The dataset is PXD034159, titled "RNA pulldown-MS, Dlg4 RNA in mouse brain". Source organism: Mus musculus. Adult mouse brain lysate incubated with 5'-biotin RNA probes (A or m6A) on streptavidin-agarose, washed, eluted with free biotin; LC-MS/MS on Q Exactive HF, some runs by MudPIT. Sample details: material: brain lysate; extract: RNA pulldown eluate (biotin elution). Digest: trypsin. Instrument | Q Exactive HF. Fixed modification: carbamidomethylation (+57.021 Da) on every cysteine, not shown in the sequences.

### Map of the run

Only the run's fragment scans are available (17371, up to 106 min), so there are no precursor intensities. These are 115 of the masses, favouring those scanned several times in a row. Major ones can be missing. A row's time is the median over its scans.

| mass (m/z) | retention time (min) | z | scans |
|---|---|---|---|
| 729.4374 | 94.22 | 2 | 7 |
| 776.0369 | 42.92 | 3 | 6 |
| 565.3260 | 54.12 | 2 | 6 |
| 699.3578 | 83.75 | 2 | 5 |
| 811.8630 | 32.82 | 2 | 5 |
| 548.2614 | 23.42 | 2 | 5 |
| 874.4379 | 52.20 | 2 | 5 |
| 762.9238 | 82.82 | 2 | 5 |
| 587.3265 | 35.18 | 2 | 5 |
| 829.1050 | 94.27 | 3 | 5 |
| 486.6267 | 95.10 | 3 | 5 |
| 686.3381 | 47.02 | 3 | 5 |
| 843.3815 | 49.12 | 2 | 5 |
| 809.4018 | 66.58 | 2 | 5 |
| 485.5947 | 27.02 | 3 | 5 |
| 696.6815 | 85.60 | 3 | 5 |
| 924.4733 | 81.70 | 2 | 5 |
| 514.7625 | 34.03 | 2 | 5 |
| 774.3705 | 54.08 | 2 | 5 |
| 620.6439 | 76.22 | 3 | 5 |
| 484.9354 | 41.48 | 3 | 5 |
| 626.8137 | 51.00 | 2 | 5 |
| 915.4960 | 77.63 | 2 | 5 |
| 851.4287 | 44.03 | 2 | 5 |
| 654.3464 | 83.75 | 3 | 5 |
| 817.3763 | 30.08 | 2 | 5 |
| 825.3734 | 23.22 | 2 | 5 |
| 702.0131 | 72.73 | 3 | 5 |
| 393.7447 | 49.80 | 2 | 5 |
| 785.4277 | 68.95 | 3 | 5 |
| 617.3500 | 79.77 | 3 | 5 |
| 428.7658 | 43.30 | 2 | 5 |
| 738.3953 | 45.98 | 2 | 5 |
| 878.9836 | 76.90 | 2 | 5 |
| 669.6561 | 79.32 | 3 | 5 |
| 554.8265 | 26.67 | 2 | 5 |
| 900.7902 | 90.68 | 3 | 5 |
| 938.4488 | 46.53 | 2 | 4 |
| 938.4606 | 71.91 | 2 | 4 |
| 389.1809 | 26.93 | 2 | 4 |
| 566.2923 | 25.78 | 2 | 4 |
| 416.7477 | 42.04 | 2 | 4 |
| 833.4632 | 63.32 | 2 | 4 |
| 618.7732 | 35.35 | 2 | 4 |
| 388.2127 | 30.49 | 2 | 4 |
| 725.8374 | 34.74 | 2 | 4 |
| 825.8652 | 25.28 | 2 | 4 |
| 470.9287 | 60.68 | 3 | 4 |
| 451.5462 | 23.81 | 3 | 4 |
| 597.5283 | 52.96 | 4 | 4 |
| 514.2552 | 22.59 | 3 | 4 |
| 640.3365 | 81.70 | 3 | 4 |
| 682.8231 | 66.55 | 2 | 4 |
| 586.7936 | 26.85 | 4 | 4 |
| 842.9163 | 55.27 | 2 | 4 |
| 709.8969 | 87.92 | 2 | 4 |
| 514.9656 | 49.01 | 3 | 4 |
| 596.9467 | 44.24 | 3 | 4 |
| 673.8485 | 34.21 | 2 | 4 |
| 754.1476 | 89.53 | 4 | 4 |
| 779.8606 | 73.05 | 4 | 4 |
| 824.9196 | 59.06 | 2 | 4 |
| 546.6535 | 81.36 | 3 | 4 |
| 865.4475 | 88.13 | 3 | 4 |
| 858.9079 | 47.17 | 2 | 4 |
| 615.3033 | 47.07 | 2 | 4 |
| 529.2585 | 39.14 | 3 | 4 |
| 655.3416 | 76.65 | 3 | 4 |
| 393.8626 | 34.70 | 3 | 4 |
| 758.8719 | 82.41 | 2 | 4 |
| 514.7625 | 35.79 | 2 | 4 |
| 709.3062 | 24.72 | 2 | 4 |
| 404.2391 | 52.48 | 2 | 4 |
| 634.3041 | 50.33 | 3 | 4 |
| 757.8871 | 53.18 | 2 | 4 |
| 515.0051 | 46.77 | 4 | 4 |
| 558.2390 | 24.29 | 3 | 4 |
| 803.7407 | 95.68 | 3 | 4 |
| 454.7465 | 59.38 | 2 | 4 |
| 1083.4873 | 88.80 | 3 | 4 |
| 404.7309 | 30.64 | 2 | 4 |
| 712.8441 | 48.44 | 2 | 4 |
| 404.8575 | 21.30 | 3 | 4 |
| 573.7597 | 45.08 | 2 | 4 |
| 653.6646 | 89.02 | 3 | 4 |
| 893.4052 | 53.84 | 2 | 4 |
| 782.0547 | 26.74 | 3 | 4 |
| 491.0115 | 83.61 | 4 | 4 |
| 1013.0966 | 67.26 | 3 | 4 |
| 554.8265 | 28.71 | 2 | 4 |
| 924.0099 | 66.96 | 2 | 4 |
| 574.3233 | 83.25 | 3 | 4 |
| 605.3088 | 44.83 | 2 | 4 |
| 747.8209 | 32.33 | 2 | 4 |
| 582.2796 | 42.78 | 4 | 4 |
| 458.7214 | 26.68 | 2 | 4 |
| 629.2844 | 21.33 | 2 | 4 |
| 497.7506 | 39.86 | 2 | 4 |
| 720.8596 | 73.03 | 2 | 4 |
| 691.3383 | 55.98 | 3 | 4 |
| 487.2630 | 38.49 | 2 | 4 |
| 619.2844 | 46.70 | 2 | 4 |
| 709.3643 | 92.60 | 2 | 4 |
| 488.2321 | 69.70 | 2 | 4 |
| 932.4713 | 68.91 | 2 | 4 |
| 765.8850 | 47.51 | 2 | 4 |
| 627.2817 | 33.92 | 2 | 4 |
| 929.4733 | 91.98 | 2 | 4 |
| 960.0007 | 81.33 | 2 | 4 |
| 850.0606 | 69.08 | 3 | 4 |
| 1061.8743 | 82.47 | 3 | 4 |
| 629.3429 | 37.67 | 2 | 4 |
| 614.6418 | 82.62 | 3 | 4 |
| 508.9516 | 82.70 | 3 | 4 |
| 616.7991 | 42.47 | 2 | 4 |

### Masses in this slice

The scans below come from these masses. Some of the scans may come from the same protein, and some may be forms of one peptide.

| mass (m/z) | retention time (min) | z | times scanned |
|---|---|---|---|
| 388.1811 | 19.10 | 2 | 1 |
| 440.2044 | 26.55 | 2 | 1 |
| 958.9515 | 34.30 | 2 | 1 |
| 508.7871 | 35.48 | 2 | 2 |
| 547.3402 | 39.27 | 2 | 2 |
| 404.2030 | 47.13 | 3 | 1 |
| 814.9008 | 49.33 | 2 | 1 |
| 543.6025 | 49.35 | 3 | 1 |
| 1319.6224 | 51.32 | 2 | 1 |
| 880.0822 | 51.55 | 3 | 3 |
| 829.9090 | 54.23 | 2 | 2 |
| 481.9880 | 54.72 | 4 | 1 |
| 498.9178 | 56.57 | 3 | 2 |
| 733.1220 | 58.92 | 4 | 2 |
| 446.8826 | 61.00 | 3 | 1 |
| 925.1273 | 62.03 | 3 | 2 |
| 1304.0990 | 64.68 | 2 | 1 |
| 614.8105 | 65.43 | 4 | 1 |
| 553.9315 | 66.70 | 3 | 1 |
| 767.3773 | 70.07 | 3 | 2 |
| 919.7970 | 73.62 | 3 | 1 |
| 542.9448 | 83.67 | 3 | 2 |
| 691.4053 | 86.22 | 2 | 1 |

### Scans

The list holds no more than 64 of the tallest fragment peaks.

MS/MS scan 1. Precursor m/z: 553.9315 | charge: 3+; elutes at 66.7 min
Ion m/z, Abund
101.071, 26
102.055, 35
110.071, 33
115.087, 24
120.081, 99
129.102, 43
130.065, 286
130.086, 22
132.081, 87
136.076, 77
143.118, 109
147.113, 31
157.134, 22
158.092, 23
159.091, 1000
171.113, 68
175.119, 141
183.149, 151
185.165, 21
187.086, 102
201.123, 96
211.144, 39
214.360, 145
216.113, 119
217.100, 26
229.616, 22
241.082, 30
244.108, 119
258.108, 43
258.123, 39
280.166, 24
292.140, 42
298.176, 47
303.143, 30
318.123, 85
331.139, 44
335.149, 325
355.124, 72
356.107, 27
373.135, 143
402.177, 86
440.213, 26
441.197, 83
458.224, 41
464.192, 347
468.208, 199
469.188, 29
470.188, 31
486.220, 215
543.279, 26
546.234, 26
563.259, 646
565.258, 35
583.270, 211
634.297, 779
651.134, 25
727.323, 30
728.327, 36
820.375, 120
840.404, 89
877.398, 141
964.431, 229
Best hit: QEDIPISGWAVECR [99%]
From: Propionyl-CoA carboxylase alpha chain, mitochondrial (Pcca, Q91ZA3)
Matched peaks: Imm-W at 159.091; y5 at 634.297; y4 at 563.259; y3 at 464.192; y2 at 335.149; y8 at 964.431; b4 at 486.220; b5 at 583.270; b4-H2O at 468.208; internal IP-CO at 183.149; b3 at 373.135; y1 at 175.119; y7 at 877.398; y6 at 820.375; internal GW-CO at 216.113; internal GW at 244.108; internal AV-CO at 143.118; internal IS at 201.123; b8 at 840.404; y6-NH3++ at 402.177; y2-NH3 at 318.123; b3-H2O at 355.124; internal AV at 171.113; internal PIS at 298.176; internal SGW at 331.139; b2 at 258.108; a4 at 458.224; internal WA at 258.123; internal IP at 211.144; b5-H2O at 565.258; Imm-E at 102.055; b2-NH3 at 241.082; b4-NH3 at 469.188; b3-NH3 at 356.107; a1 at 101.071; y4-NH3 at 546.234; internal PIS-H2O at 280.166; y1-NH3 at 158.092

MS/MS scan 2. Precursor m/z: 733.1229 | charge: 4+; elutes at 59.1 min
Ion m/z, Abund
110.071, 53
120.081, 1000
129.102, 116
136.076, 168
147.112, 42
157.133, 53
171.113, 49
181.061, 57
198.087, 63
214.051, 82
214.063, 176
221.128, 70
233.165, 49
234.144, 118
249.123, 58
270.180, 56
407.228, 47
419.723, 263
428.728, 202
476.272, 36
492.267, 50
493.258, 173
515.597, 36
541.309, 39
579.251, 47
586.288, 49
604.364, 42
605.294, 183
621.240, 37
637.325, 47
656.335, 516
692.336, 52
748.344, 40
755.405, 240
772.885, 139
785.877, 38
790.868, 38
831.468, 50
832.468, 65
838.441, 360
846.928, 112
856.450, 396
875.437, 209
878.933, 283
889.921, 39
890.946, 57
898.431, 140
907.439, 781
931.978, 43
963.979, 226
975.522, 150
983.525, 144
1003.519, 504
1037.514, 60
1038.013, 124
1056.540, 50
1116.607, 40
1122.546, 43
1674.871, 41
Best hit: RLAAEDVTFIGPDTHAIQAM(+15.99)GDKIESK [99%]
From: Propionyl-CoA carboxylase alpha chain, mitochondrial (Pcca, Q91ZA3)
Matched peaks: Imm-F at 120.081; y17++ at 907.439; b6 at 656.335; b9 at 1003.519; b8 at 856.450; b8-H2O at 838.441; y16++ at 878.933; b8-H2O++ at 419.723; b7 at 755.405; y18++ at 963.979; y17-CH4SO++ at 875.437; b8++ at 428.728; y17+++ at 605.294; b9-H2O++ at 493.258; a9 at 975.522; y17-H2O++ at 898.431; y14++ at 772.885; y19++ M+1 at 1038.013; y2 at 234.144; y1-H2O at 129.102; y16-CH4SO++ at 846.928; internal TF-CO at 221.128; y19++ at 1037.514; internal TF at 249.123; Imm-H at 110.071; y16+++ at 586.288; internal IG at 171.113; y18-CH4SO++ at 931.978; y10 at 1122.546; y1 at 147.112; y5 at 604.364; b10 at 1116.607; b5 at 541.309; y14+++ at 515.597; y4 at 476.272

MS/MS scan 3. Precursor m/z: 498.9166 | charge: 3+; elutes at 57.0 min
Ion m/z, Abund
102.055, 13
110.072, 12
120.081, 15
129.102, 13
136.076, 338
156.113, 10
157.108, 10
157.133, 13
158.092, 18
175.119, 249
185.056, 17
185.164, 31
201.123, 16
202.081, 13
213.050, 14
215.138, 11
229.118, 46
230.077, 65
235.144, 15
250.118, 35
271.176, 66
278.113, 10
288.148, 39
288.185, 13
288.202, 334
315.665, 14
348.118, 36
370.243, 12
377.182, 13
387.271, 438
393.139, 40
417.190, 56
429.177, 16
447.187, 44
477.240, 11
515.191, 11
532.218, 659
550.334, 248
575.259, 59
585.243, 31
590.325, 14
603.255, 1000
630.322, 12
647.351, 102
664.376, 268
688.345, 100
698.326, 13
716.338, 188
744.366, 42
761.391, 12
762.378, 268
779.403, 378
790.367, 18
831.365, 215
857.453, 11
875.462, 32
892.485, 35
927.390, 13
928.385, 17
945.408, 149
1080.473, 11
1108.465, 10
Best hit: RMEDALDNYVIR [99%]
From: Propionyl-CoA carboxylase alpha chain, mitochondrial (Pcca, Q91ZA3)
Matched peaks: b5 at 603.255; b4 at 532.218; y3 at 387.271; y6 at 779.403; Imm-Y at 136.076; y2 at 288.202; y5 at 664.376; y6-NH3 at 762.378; y1 at 175.119; y4 at 550.334; b7 at 831.365; b6 at 716.338; b8 at 945.408; y5-NH3 at 647.351; a6 at 688.345; y2-NH3 at 271.176; internal DN at 230.077; a5 at 575.259; b3 at 417.190; internal LD at 229.118; internal DNY at 393.139; b2 at 288.148; internal NY-CO at 250.118; y7 at 892.485; y7-NH3 at 875.462; b5-H2O at 585.243; y1-NH3 at 158.092; b8-NH3 at 928.385; internal LD-CO at 201.123; b6-H2O at 698.326; b8-H2O at 927.390; internal NYV at 377.182; internal DN-CO at 202.081; Imm-E at 102.055; y3-NH3 at 370.243; y6-H2O at 761.391; b4-NH3 at 515.191; a9 at 1080.473; b9 at 1108.465; internal NY at 278.113; y1-H2O at 157.108

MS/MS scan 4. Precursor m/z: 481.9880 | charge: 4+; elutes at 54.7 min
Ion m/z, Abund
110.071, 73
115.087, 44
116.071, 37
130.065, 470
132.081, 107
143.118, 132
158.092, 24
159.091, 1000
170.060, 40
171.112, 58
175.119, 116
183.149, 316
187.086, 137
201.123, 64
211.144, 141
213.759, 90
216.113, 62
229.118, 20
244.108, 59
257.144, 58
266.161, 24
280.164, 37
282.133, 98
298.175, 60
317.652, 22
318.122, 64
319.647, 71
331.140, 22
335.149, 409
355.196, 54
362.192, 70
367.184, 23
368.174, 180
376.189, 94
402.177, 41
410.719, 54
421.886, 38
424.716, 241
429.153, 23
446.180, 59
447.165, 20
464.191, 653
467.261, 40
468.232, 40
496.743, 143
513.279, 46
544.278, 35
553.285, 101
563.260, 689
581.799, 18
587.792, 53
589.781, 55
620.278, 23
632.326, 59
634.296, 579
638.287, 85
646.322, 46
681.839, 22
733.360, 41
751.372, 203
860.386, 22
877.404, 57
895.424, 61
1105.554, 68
Against scan 1, this peptide measures about 265.15 Da heavier. Shared peaks include scan 1's y1, y2, y3, y4, y5 and y7. Moved by the same mass: that scan's b3 to 638.287 (b5 here), b4 to 751.372 (b6 here), b8 to 1105.554 (b10 here).
Best hit: HKQEDIPISGWAVECR [99%]
From: Propionyl-CoA carboxylase alpha chain, mitochondrial (Pcca, Q91ZA3)
Matched peaks: Imm-W at 159.091; y4 at 563.260; y3 at 464.191; y5 at 634.296; y2 at 335.149; internal IP-CO at 183.149; b7++ at 424.716; b6 at 751.372; internal IP at 211.144; internal AV-CO at 143.118; y1 at 175.119; b10++ at 553.285; y4++ at 282.133; b6++ at 376.189; b5 at 638.287; Imm-H at 110.071; b5++ at 319.647; b10 at 1105.554; y2-NH3 at 318.122; internal IS at 201.123; internal GW-CO at 216.113; internal PIS at 298.175; internal GW at 244.108; y3-H2O at 446.180; internal AV at 171.112; y7 at 877.404; internal PISG at 355.196; y10++ at 587.792; b11++ at 646.322; y6-NH3++ at 402.177; b6-H2O at 733.360; internal PIS-H2O at 280.164; b10-H2O++ at 544.278; y1-NH3 at 158.092; b2 at 266.161; b6-H2O++ at 367.184; b5-H2O at 620.278; b12++ at 681.839; y5++ at 317.652; internal SGW at 331.140; y3-NH3 at 447.165; internal DI at 229.118

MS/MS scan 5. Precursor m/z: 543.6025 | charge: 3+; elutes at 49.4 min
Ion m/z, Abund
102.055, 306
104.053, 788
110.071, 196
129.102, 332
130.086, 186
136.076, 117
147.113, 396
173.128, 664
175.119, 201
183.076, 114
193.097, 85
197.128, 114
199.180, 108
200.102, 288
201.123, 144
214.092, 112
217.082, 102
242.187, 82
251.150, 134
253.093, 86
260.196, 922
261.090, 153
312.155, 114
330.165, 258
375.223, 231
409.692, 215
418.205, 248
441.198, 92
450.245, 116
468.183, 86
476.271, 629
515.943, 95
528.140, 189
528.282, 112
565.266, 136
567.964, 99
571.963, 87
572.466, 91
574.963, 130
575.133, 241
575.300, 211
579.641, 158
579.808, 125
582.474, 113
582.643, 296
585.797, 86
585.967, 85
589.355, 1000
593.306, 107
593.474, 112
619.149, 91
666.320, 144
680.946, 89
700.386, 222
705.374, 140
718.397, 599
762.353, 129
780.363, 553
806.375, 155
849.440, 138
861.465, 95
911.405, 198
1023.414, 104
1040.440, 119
Best hit: AQLHDTNMELTDLK [99%]
From: Protein phosphatase 1 regulatory subunit 12A (Ppp1r12a, Q9DBR7)
Matched peaks: y5 at 589.355; y2 at 260.196; Imm-M at 104.053; y4 at 476.271; y6 at 718.397; b7 at 780.363; y1 at 147.113; y1-H2O at 129.102; Imm-E at 102.055; b2 at 200.102; internal LTD at 330.165; y3 at 375.223; y6-H2O at 700.386; b8 at 911.405; Imm-H at 110.071; y1-NH3 at 130.086; internal ME at 261.090; b6 at 666.320; y7 at 849.440; b5 at 565.266; internal LH at 251.150; b7-H2O at 762.353; b9 at 1040.440; b4 at 450.245; internal LTD-H2O at 312.155; b2-NH3 at 183.076; b9-NH3 at 1023.414; internal DT at 217.082; internal HDTN at 468.183; internal HD at 253.093; y2-H2O at 242.187

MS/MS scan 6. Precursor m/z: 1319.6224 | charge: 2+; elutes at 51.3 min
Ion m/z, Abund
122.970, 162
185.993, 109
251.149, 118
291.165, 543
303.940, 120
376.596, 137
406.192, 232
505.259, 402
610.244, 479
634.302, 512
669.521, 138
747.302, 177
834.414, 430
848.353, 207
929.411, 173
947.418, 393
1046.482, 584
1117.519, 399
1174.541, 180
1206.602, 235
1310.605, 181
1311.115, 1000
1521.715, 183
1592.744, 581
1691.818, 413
Best hit: LHDEDHTVVASNNGPAFTVEVDGSK [99%]
From: Propionyl-CoA carboxylase alpha chain, mitochondrial (Pcca, Q91ZA3)
Matched peaks: prec-NH3++ at 1311.115; b9 at 1046.482; y16 at 1592.744; y3 at 291.165; y6 at 634.302; b5 at 610.244; y8 at 834.414; y17 at 1691.818; y5 at 505.259; b10 at 1117.519; b8 at 947.418; y12 at 1206.602; y4 at 406.192; b7 at 848.353; y15 at 1521.715; prec-H2O++ at 1310.605; b22++ at 1174.541; b6 at 747.302; b8-H2O at 929.411; b2 at 251.149

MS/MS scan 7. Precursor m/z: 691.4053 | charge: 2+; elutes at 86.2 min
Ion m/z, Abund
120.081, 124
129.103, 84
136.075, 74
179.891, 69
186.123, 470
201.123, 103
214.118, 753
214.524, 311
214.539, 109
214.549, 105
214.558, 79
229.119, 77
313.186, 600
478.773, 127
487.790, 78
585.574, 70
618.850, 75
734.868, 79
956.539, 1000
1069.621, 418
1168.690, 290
Best hit: NVVLPELIELSR [90%]
From: Serine/threonine-protein phosphatase 4 regulatory subunit 4 (Ppp4r4, Q8C0Y0)
Matched peaks: y8 at 956.539; b2 at 214.118; b3 at 313.186; a2 at 186.123; y9 at 1069.621; y10 at 1168.690; y8++ at 478.773; internal LS at 201.123

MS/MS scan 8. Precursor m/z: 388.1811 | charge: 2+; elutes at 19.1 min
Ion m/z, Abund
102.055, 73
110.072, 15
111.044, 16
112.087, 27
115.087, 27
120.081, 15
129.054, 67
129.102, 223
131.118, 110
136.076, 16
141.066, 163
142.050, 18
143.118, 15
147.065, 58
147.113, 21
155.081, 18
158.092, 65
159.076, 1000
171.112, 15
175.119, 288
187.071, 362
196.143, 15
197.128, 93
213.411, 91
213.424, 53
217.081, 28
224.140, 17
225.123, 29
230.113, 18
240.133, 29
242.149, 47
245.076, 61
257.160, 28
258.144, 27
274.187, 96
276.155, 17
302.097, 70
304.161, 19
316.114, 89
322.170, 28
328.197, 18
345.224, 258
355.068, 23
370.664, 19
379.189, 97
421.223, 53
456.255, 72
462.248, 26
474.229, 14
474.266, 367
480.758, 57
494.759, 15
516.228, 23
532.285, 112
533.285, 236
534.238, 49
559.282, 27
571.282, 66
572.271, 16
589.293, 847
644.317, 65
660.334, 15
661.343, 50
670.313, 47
Best hit: DADEAVR [98%]
From: Propionyl-CoA carboxylase alpha chain, mitochondrial (Pcca, Q91ZA3)
Matched peaks: a2 at 159.076; y5 at 589.293; y4 at 474.266; b2 at 187.071; y1 at 175.119; y3 at 345.224; y2 at 274.187; internal ADE at 316.114; Imm-E at 102.055; y4-H2O at 456.255; b3 at 302.097; y5-H2O at 571.282; y1-NH3 at 158.092; internal DE at 245.076; y2-NH3 at 257.160; internal DE-CO at 217.081; Imm-R-NH3 at 112.087; y3-NH3 at 328.197; y5-NH3 at 572.271; internal AV at 171.112; internal AV-CO at 143.118; y6 at 660.334

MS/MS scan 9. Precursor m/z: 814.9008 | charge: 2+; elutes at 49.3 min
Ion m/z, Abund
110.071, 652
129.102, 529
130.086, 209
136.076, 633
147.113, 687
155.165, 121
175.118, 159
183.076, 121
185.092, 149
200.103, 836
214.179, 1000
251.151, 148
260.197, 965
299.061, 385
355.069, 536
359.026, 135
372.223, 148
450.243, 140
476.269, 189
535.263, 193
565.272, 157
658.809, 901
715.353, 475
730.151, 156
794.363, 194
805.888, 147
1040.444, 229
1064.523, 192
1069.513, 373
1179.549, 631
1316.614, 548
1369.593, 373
The same neutral mass as scan 5, at another charge and at about the same time. The peaks in common include scan 5's b2, b4, b5, b9, y1, y2 and y4.
Best hit: AQLHDTNMELTDLK [99%]
From: Protein phosphatase 1 regulatory subunit 12A (Ppp1r12a, Q9DBR7)
Matched peaks: y2 at 260.197; y11++ at 658.809; b2 at 200.103; y1 at 147.113; Imm-H at 110.071; y10 at 1179.549; y11 at 1316.614; y1-H2O at 129.102; y12++ at 715.353; b12 at 1369.593; b9 at 1040.444; y1-NH3 at 130.086; y9 at 1064.523; y4 at 476.269; b5 at 565.272; internal LH at 251.151; prec-H2O++ at 805.888; b4 at 450.243; b2-NH3 at 183.076

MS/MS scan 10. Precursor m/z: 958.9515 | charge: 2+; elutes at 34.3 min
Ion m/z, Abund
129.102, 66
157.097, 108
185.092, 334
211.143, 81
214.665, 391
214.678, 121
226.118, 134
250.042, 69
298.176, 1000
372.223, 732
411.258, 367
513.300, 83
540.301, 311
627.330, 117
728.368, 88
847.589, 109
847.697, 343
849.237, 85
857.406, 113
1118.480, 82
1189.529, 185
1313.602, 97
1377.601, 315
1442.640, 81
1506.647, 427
Best hit: SPLIESTANM(+15.99)ENNQPQK [99%]
From: Protein phosphatase 1 regulatory subunit 12A (Ppp1r12a, Q9DBR7)
Matched peaks: b3 at 298.176; y3 at 372.223; y13 at 1506.647; b4 at 411.258; b2 at 185.092; y12 at 1377.601; b5 at 540.301; b11 at 1189.529; internal QP at 226.118; b6 at 627.330; y7 at 857.406; a2 at 157.097; y12-CH4SO at 1313.602; b7 at 728.368; y9 at 1118.480; internal PL at 211.143; y13-CH4SO at 1442.640; y1-H2O at 129.102

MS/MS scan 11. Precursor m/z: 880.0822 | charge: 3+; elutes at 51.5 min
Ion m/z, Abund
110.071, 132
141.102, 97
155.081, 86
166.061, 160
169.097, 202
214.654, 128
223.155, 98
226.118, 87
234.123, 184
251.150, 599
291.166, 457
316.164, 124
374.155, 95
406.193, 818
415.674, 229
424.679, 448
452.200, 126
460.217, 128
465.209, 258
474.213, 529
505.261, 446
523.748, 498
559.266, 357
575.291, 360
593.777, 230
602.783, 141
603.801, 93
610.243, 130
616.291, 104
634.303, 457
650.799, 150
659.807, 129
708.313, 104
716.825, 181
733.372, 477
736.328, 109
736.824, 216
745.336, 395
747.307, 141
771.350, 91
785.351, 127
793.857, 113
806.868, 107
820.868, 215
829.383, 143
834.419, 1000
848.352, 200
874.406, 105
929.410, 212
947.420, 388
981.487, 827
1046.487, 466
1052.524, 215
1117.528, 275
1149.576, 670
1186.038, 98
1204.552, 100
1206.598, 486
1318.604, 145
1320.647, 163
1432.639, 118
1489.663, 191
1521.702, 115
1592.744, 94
Same neutral mass as scan 6, at another charge and at about the same time. The peaks in common include scan 6's y3, y4, y5, y6, y8, y12, y15 and y16.
Best hit: LHDEDHTVVASNNGPAFTVEVDGSK [99%]
From: Propionyl-CoA carboxylase alpha chain, mitochondrial (Pcca, Q91ZA3)
Matched peaks: y8 at 834.419; y9 at 981.487; y4 at 406.193; y11 at 1149.576; b2 at 251.150; b8++ at 474.213; b9++ at 523.748; y12 at 1206.598; y7 at 733.372; b9 at 1046.487; y6 at 634.303; y3 at 291.166; b7++ at 424.679; y5 at 505.261; b14++ at 745.336; b8 at 947.420; y11++ at 575.291; b10++ at 559.266; b10 at 1117.528; b8-H2O++ at 465.209; b11-H2O++ at 593.777; b7-H2O++ at 415.674; b14-NH3++ at 736.824; b16-NH3++ at 820.868; y10 at 1052.524; b8-H2O at 929.410; internal PA at 169.097; b7 at 848.352; b14 at 1489.663; b13++ at 716.825; y13 at 1320.647; b12-H2O++ at 650.799; b12 at 1318.604; b16++ at 829.383; b11++ at 602.783; b6 at 747.307; Imm-H at 110.071; b5 at 610.243; b12++ at 659.807; b15-NH3++ at 785.351; internal PAF at 316.164; b13 at 1432.639; y15 at 1521.702; b15++ at 793.857; b14-H2O++ at 736.328; prec-NH3+++ at 874.406; y6-H2O at 616.291; b13-NH3++ at 708.313; b11 at 1204.552; a2 at 223.155; y23-NH3++ at 1186.038; internal PA-CO at 141.102; b6++ at 374.155; y16 at 1592.744; y12++ at 603.801; internal GPA at 226.118; internal GP at 155.081

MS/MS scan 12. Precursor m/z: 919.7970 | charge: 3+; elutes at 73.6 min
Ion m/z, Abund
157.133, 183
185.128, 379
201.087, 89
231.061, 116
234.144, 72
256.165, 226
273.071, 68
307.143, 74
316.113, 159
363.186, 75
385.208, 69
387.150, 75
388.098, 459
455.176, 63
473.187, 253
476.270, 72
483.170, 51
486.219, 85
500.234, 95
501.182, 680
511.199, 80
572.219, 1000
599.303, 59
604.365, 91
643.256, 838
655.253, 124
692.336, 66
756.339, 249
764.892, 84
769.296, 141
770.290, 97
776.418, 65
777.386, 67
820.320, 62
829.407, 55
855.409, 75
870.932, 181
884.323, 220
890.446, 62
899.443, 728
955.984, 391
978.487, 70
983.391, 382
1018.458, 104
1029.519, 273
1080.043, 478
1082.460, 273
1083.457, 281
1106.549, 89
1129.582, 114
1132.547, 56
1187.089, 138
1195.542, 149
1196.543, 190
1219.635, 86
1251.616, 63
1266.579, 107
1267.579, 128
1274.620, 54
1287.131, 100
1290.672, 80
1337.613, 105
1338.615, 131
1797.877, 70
Relative to scan 2, the neutral mass is about 172.09 Da lighter. Shared peaks include that scan's y2, y4 and y5.
Best hit: LAAEDVTFIGPDTHAIQAMGDKIESK [99%]
From: Propionyl-CoA carboxylase alpha chain, mitochondrial (Pcca, Q91ZA3)
Matched peaks: y17++ at 899.443; y20++ at 1080.043; y18++ at 955.984; b2 at 185.128; y19++ at 1029.519; b3 at 256.165; a2 at 157.133; y16++ at 870.932; internal AED at 316.113; y22++ at 1187.089; y21++ at 1129.582; y24++ at 1287.131; b5 at 500.234; y5 at 604.365; y10 at 1106.549; y11 at 1219.635; y14++ at 764.892; y12 at 1290.672; internal AAED at 387.150; y3 at 363.186; y2 at 234.144; y4 at 476.270; y17 at 1797.877; y9 at 978.487; b4 at 385.208; y7 at 776.418; y23++ at 1251.616; b17++ at 890.446; b6 at 599.303; b22-H2O++ at 1132.547; b8-H2O at 829.407

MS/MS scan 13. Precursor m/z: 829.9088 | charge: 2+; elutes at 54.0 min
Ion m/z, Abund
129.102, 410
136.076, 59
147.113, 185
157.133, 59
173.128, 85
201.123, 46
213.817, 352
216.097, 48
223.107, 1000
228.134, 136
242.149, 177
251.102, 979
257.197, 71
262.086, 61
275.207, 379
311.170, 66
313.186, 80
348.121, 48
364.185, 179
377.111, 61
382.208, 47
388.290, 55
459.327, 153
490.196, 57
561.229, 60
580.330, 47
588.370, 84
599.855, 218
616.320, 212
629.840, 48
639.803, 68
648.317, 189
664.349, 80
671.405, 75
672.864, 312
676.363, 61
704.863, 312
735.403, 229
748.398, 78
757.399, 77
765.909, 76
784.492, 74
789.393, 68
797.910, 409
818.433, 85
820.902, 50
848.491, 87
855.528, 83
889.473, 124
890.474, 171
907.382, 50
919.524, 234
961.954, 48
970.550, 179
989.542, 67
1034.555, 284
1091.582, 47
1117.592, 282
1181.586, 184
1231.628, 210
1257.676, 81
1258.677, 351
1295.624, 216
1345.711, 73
Best hit: SYLNM(+15.99)DAIM(+15.99)EAIKK [99%]
From: Propionyl-CoA carboxylase alpha chain, mitochondrial (Pcca, Q91ZA3)
Matched peaks: a2 at 223.107; b2 at 251.102; y1-H2O at 129.102; prec-CH4SO++ at 797.910; y2 at 275.207; y12-CH4SO++ at 672.864; y12++ at 704.863; y9 at 1034.555; y10-CH4SO at 1117.592; y8 at 919.524; y6 at 735.403; y11 at 1295.624; y11-CH4SO++ at 616.320; y11-CH4SO at 1231.628; y11++ at 648.317; y1 at 147.113; y10 at 1181.586; b3 at 364.185; y9-CH4SO at 970.550; y4 at 459.327; internal LN at 228.134; y7 at 848.491; y5 at 588.370; y8-CH4SO at 855.528; y6-CH4SO at 671.405; y7-CH4SO at 784.492; y2-H2O at 257.197; y11-NH3++ at 639.803; internal NM(+15.99)D at 377.111; internal NM(+15.99) at 262.086; Imm-Y at 136.076; internal LNM(+15.99)D at 490.196; y3 at 388.290; b8-NH3 at 907.382; prec-H2O++ at 820.902; internal M(+15.99)EA at 348.121
Likely interfering peptide: LAGASPATVAAAAAVGSGSK [z=2] - b3 at 242.149; b4 at 313.186; y8 at 676.363; y10 at 818.433; y11 at 889.473; y15 at 1257.676

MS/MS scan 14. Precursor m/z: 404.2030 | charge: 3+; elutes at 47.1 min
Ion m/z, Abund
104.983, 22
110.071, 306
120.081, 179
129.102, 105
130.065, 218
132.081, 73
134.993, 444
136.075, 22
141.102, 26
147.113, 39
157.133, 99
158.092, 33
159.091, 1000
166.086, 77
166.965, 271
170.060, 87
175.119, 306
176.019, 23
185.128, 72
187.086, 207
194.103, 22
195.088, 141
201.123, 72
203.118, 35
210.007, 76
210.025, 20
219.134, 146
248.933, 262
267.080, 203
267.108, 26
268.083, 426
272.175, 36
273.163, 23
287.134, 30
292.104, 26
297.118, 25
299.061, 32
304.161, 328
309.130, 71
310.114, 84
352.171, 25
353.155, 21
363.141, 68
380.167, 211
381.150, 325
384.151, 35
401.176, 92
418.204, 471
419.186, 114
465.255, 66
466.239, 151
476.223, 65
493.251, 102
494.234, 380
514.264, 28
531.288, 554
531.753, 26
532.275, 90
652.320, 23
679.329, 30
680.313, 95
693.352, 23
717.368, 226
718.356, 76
Best hit: HGN(+0.98)ALWLNER [98%]
From: Propionyl-CoA carboxylase alpha chain, mitochondrial (Pcca, Q91ZA3)
Matched peaks: Imm-W at 159.091; y4 at 531.288; y3 at 418.204; b5 at 494.234; y2 at 304.161; b4 at 381.150; Imm-H at 110.071; y1 at 175.119; y5 at 717.368; a5 at 466.239; b2 at 195.088; internal AL-CO at 157.133; b6 at 680.313; y3-NH3 at 401.176; b3 at 310.114; internal AL at 185.128; b4-H2O at 363.141; b5-H2O at 476.223; y1-NH3 at 158.092; y2-NH3 at 287.134; y4-NH3 at 514.264; b3-H2O at 292.104; a6 at 652.320; a4 at 353.155

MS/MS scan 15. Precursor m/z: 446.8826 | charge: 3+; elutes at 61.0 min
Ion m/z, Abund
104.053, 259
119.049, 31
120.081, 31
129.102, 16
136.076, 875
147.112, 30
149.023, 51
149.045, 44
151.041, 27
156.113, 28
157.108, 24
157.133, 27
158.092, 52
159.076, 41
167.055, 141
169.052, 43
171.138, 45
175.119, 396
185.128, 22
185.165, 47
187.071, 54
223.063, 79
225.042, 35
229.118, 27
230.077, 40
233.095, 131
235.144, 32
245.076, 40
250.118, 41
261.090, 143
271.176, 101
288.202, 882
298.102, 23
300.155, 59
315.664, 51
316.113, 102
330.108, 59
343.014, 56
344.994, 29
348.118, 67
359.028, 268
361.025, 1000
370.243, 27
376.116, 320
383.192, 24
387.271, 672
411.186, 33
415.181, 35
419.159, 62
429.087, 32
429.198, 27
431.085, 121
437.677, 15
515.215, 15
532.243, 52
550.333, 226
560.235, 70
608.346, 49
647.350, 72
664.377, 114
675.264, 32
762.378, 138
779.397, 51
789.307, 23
Against scan 3, this peptide measures about 156.10 Da lighter. Shared peaks include scan 3's y1, y2, y3, y4, y5 and y6. Moved by the same mass: that scan's b3 to 261.090 (b2 here), b4 to 376.116 (b3 here), b6 to 560.235 (b5 here), b7 to 675.264 (b6 here), b8 to 789.307 (b7 here).
Best hit: MEDALDNYVIR [99%]
From: Propionyl-CoA carboxylase alpha chain, mitochondrial (Pcca, Q91ZA3)
Matched peaks: y2 at 288.202; Imm-Y at 136.076; y3 at 387.271; y1 at 175.119; b3 at 376.116; Imm-M at 104.053; y4 at 550.333; b2 at 261.090; y6-NH3 at 762.378; a2 at 233.095; y5 at 664.377; internal EDA at 316.113; y2-NH3 at 271.176; y5-NH3 at 647.350; b5 at 560.235; a3 at 348.118; internal DAL at 300.155; internal DA at 187.071; y1-NH3 at 158.092; a5 at 532.243; y6 at 779.397; internal DA-CO at 159.076; internal ED at 245.076; internal DN at 230.077; internal DALD at 415.181; b6 at 675.264; internal LD at 229.118; y3-NH3 at 370.243; internal AL-CO at 157.133; internal EDAL at 429.198; y1-H2O at 157.108; b7 at 789.307; internal EDA-H2O at 298.102; internal AL at 185.128

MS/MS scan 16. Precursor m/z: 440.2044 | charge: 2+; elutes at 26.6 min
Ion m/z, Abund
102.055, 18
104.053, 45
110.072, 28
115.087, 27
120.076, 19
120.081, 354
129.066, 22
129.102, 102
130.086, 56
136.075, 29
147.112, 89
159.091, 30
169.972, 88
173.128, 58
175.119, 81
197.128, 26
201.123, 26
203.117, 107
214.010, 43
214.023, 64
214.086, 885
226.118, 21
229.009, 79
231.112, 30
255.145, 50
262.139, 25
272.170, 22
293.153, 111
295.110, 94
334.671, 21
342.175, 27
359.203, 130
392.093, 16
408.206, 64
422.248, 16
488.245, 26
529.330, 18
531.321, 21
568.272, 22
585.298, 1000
Best hit: FM(+15.99)PESPR [99%]
From: Synaptic vesicle glycoprotein 2B (Sv2b, Q8BG39) (or a close relative)
Matched peaks: y5 at 585.298; Imm-F at 120.081; y3 at 359.203; y5++ at 293.153; b2 at 295.110; y1 at 175.119; prec-CH4SO++ at 408.206; y2-NH3 at 255.145; Imm-M at 104.053; b2-CH4SO at 231.112; y3-NH3 at 342.175; y4 at 488.245; y5-NH3 at 568.272; y2 at 272.170; Imm-E at 102.055

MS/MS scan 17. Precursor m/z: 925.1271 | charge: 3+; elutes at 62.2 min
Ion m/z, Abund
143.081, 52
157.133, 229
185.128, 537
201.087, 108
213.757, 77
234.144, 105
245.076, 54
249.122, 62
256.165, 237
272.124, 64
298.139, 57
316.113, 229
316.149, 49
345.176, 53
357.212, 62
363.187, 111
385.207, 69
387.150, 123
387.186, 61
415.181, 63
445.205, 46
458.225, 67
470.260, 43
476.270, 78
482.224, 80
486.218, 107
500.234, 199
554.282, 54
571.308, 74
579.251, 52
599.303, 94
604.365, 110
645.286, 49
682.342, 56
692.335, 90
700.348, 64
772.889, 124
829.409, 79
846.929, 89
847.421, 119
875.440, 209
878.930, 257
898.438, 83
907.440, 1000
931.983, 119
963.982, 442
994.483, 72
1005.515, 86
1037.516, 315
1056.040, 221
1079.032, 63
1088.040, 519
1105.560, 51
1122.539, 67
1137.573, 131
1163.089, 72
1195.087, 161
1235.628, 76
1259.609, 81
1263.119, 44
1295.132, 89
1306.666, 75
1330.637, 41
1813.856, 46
Against scan 12, this peptide measures about 15.99 Da heavier. Shared peaks include that scan's b3, b4, b5, b6, y2, y3, y4 and y5. Shifted by that mass, divided by the ion's charge: that scan's y9 to 994.483, y10 to 1122.539, y11 to 1235.628, y12 to 1306.666, y14++ to 772.889.
Best hit: LAAEDVTFIGPDTHAIQAM(+15.99)GDKIESK [99%]
From: Propionyl-CoA carboxylase alpha chain, mitochondrial (Pcca, Q91ZA3)
Matched peaks: y17++ at 907.440; b2 at 185.128; y20++ at 1088.040; y18++ at 963.982; y19++ at 1037.516; y16++ at 878.930; b3 at 256.165; internal AED at 316.113; a2 at 157.133; y20-CH4SO++ at 1056.040; y17-CH4SO++ at 875.440; b5 at 500.234; y22++ at 1195.087; y21++ at 1137.573; y14++ at 772.889; internal AAED at 387.150; b8 at 847.421; y18-CH4SO++ at 931.983; y3 at 363.187; y5 at 604.365; internal AE at 201.087; y2 at 234.144; b6 at 599.303; y24++ at 1295.132; y16-CH4SO++ at 846.929; y19-CH4SO++ at 1005.515; y17-H2O++ at 898.438; y23++ at 1259.609; b5-H2O at 482.224; b8-H2O at 829.409; y4 at 476.270; y11 at 1235.628; y12 at 1306.666; a6 at 571.308; y22-CH4SO++ at 1163.089; y9 at 994.483; b4 at 385.207; y10 at 1122.539; b7 at 700.348; internal AAE at 272.124; y20-H2O++ at 1079.032; internal AEDV at 415.181; a4 at 357.212; internal TF at 249.122; internal DVT-H2O at 298.139; b7-H2O at 682.342; internal ED at 245.076; y3-H2O at 345.176; internal AA at 143.081; internal DVT at 316.149; y17 at 1813.856; y24-CH4SO++ at 1263.119

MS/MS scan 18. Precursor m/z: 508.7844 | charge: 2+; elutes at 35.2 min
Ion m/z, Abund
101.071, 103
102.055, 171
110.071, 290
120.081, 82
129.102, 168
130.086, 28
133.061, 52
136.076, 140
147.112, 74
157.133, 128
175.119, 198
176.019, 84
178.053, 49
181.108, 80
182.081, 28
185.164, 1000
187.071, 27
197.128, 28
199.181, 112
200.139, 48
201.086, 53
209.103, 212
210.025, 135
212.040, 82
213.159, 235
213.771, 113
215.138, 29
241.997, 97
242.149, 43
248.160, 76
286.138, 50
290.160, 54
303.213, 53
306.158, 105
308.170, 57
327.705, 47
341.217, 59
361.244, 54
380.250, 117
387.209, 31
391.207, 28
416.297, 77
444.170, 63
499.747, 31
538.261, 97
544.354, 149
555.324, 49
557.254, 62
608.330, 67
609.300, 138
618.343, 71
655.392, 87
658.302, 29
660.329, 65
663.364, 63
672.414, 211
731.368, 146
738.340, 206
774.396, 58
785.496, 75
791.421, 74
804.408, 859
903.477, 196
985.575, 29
Best hit: LVGEEQLTK [99%]
From: Ataxin-10 (Atxn10, P28658)
Matched peaks: a2 at 185.164; y7 at 804.408; b2 at 213.159; y8 at 903.477; Imm-E at 102.055; y1-H2O at 129.102; Imm-Q at 101.071; y2 at 248.160; y1 at 147.112; y5 at 618.343; internal GEEQ at 444.170; y3 at 361.244; internal VGE at 286.138; y1-NH3 at 130.086

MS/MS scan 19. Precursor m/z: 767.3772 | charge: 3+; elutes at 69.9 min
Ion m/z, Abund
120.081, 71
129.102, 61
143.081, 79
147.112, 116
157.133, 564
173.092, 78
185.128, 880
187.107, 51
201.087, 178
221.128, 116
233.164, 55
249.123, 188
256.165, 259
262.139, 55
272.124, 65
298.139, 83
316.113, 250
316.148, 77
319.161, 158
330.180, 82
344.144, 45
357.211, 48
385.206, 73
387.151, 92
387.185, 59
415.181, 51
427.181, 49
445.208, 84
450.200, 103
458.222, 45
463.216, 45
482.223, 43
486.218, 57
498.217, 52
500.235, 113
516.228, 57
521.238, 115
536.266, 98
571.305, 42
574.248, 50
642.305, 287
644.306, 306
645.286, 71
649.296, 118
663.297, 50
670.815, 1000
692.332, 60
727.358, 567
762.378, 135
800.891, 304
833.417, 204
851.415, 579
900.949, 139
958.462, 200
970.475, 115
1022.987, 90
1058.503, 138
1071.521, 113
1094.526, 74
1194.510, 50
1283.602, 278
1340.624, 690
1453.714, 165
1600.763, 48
Compared with scan 12, the neutral mass is about 457.26 Da lighter. Shared peaks include scan 12's b2, b3, b4 and b5. Moved by the same mass: scan 12's y7 to 319.161 (y3 here), y9 to 521.238 (y5 here), y10 to 649.296 (y6 here), y11 to 762.378 (y7 here), y12 to 833.417 (y8 here).
Best hit: LAAEDVTFIGPDTHAIQAMGDK [99%]
From: Propionyl-CoA carboxylase alpha chain, mitochondrial (Pcca, Q91ZA3)
Matched peaks: y13++ at 670.815; b2 at 185.128; y13 at 1340.624; y16++ at 851.415; y14++ at 727.358; a2 at 157.133; y15++ at 800.891; y12++ at 642.305; y12 at 1283.602; b3 at 256.165; internal AED at 316.113; y8 at 833.417; y18++ at 958.462; internal TF at 249.123; internal AE at 201.087; y14 at 1453.714; y3 at 319.161; y17++ at 900.949; y20++ at 1058.503; y7 at 762.378; y6 at 649.296; y1 at 147.112; internal TF-CO at 221.128; y5 at 521.238; y9 at 970.475; b5 at 500.235; y10 at 1071.521; y4 at 450.200; y10++ at 536.266; internal AAED at 387.151; y19++ at 1022.987; internal AA at 143.081; internal AE-CO at 173.092; y6-H2O++ at 316.148; b4 at 385.206; Imm-F at 120.081; internal AAE at 272.124; y1-H2O at 129.102; y2 at 262.139; internal AEDV at 415.181; y15 at 1600.763; a4 at 357.211; internal EDV at 344.144; internal DVTF at 463.216; b5-H2O at 482.223

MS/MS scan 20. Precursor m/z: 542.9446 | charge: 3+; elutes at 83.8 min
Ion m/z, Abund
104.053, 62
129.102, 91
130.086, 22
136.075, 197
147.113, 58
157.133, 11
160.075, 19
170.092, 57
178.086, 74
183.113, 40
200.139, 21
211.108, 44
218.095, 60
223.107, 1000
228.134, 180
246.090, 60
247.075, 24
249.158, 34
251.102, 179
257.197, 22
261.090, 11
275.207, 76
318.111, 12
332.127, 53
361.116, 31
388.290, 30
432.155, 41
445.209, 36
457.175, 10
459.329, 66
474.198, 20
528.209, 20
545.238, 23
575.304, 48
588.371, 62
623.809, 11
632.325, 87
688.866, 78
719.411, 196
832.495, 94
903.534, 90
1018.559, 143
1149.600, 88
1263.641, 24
Compared with scan 13, this peptide measures about 31.99 Da lighter. Recurring here: that scan's b2, y1, y2, y3, y4 and y5. Shifted by that mass, divided by the ion's charge: scan 13's y10 to 1149.600, y11 to 1263.641, y11++ to 632.325, y12++ to 688.866.
Best hit: SYLNMDAIMEAIKK [99%]
From: Propionyl-CoA carboxylase alpha chain, mitochondrial (Pcca, Q91ZA3)
Matched peaks: a2 at 223.107; Imm-Y at 136.075; y6 at 719.411; internal LN at 228.134; b2 at 251.102; y9 at 1018.559; y7 at 832.495; y1-H2O at 129.102; y8 at 903.534; y10 at 1149.600; y11++ at 632.325; y12++ at 688.866; y2 at 275.207; y4 at 459.329; y5 at 588.371; Imm-M at 104.053; internal NM at 246.090; internal NM-CO at 218.095; y1 at 147.113; internal MEA at 332.127; y10++ at 575.304; internal NMDA at 432.155; internal AIME at 445.209; internal NMD at 361.116; y3 at 388.290; y11 at 1263.641; internal MD at 247.075; y1-NH3 at 130.086; y2-H2O at 257.197; internal LN-CO at 200.139; internal LNMD at 474.198; internal MDA at 318.111; y11-NH3++ at 623.809; internal ME at 261.090

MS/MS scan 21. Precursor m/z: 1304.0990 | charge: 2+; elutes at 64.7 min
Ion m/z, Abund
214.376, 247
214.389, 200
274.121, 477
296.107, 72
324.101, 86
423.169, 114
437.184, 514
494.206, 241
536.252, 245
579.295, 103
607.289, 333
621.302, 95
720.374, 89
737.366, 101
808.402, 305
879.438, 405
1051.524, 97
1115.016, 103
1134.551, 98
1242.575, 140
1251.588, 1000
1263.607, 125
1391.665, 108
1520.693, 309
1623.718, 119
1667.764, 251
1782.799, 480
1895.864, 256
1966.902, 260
Best hit: CLYELNFTVQSKEQEKDSEM(+15.99)L [60%]; alternatively something else [40%]
From: AT-rich interactive domain-containing protein 2 (Arid2, E9Q7E2), if the peptide is right
Matched peaks: b10-NH3 at 1251.588; b3 at 437.184; b2 at 274.121; y14 at 1667.764

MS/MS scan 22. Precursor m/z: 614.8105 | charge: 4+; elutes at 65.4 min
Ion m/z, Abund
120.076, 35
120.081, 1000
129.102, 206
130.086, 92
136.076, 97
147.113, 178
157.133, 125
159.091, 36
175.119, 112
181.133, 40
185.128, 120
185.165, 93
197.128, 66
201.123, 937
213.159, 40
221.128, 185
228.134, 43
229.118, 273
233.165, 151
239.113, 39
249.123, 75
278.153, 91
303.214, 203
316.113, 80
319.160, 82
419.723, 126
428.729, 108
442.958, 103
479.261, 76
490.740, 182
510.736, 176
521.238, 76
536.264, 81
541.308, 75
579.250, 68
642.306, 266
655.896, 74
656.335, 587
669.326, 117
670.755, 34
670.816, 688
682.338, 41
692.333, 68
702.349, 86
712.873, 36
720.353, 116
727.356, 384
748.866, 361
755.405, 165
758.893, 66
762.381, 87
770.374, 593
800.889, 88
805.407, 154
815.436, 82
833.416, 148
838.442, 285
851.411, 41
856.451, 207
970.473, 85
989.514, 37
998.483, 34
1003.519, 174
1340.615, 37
Compared with scan 19, the neutral mass is about 156.10 Da heavier. Recurring here: scan 19's y9, y10++, y12++, y13, y13++, y14++, y15++ and y16++. Shifted by that mass: scan 19's b4 to 541.308 (b5 here), b5 to 656.335 (b6 here).
Best hit: RLAAEDVTFIGPDTHAIQAMGDK [99%]
From: Propionyl-CoA carboxylase alpha chain, mitochondrial (Pcca, Q91ZA3)
Matched peaks: Imm-F at 120.081; internal VT at 201.123; y13++ at 670.816; b6 at 656.335; y14++ at 727.356; b8-H2O at 838.442; y12++ at 642.306; b8 at 856.451; y1-H2O at 129.102; internal TF-CO at 221.128; y1 at 147.113; b9 at 1003.519; b7 at 755.405; y8 at 833.416; b8-H2O++ at 419.723; internal LA-CO at 157.133; internal LA at 185.128; b8++ at 428.729; y1-NH3 at 130.086; y15++ at 800.889; y7 at 762.381; y9 at 970.473; y3 at 319.160; y10++ at 536.264; internal AED at 316.113; y5 at 521.238; b5 at 541.308; internal TF at 249.123; y16++ at 851.411; internal TH at 239.113; y13 at 1340.615

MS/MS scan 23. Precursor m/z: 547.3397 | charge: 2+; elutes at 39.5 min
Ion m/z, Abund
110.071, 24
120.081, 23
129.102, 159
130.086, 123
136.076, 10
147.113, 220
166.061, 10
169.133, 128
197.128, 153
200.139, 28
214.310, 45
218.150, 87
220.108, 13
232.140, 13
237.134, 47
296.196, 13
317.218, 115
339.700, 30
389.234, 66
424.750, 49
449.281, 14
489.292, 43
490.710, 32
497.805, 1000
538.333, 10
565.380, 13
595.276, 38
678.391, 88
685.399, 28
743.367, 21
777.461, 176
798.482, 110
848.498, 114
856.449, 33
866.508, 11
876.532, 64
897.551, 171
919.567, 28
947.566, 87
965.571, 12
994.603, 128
Best hit: VPVIRPDVAK [99%]
From: Propionyl-CoA carboxylase alpha chain, mitochondrial (Pcca, Q91ZA3)
Matched peaks: y9++ at 497.805; y1 at 147.113; b7 at 777.461; y8 at 897.551; y1-H2O at 129.102; b2 at 197.128; y9 at 994.603; a2 at 169.133; y1-NH3 at 130.086; y3 at 317.218; y7 at 798.482; internal PVIRPD at 678.391; y2 at 218.150; b9 at 947.566; b7++ at 389.234; b8 at 876.532; y9-NH3++ at 489.292; a9 at 919.567; y2-H2O at 200.139; y6 at 685.399; y8++ at 449.281; b5 at 565.380; b3 at 296.196; prec-H2O++ at 538.333

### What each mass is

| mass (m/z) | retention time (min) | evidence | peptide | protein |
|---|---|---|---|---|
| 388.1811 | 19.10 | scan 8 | DADEAVR | Pcca |
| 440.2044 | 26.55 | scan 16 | FM(+15.99)PESPR | Sv2b (or a close relative) |
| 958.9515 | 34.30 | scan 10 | SPLIESTANM(+15.99)ENNQPQK | Ppp1r12a |
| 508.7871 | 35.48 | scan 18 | LVGEEQLTK | Atxn10 |
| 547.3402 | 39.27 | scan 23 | VPVIRPDVAK | Pcca |
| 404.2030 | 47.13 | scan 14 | HGN(+0.98)ALWLNER | Pcca |
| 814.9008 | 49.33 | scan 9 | AQLHDTNMELTDLK | Ppp1r12a |
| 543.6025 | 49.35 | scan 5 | AQLHDTNMELTDLK | Ppp1r12a |
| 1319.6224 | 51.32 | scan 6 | LHDEDHTVVASNNGPAFTVEVDGSK | Pcca |
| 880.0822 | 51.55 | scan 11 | LHDEDHTVVASNNGPAFTVEVDGSK | Pcca |
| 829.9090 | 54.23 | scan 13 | SYLNM(+15.99)DAIM(+15.99)EAIKK | Pcca |
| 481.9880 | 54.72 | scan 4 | HKQEDIPISGWAVECR | Pcca |
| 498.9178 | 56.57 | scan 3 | RMEDALDNYVIR | Pcca |
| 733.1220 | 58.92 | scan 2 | RLAAEDVTFIGPDTHAIQAM(+15.99)GDKIESK | Pcca |
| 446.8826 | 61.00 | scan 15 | MEDALDNYVIR | Pcca |
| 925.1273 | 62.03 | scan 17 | LAAEDVTFIGPDTHAIQAM(+15.99)GDKIESK | Pcca |
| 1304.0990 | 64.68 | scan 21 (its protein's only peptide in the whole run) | CLYELNFTVQSKEQEKDSEM(+15.99)L (uncertain) | Arid2, if the peptide is right (rests on one peptide) |
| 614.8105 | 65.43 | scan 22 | RLAAEDVTFIGPDTHAIQAMGDK | Pcca |
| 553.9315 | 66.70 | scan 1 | QEDIPISGWAVECR | Pcca |
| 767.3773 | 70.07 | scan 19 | LAAEDVTFIGPDTHAIQAMGDK | Pcca |
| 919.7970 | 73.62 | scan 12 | LAAEDVTFIGPDTHAIQAMGDKIESK | Pcca |
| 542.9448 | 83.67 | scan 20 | SYLNMDAIMEAIKK | Pcca |
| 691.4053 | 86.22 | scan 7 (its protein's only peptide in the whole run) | NVVLPELIELSR | Ppp4r4 (rests on one peptide) |

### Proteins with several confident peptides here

- Scans 1, 2, 3, 4, 6, 8, 11, 12, 13, 14, 15, 17, 19, 20, 22 and 23: 13 peptides of Propionyl-CoA carboxylase alpha chain, mitochondrial (Pcca, Q91ZA3). These scans cover residues 116-129, 151-177, 197-203, 275-284, 380-395, 461-472, 545-554 and 561-585 of its 724 residues.
- Scans 5, 9 and 10: 2 peptides of Protein phosphatase 1 regulatory subunit 12A (Ppp1r12a, Q9DBR7). These scans cover residues 299-315 and 947-960 of its 1029 residues.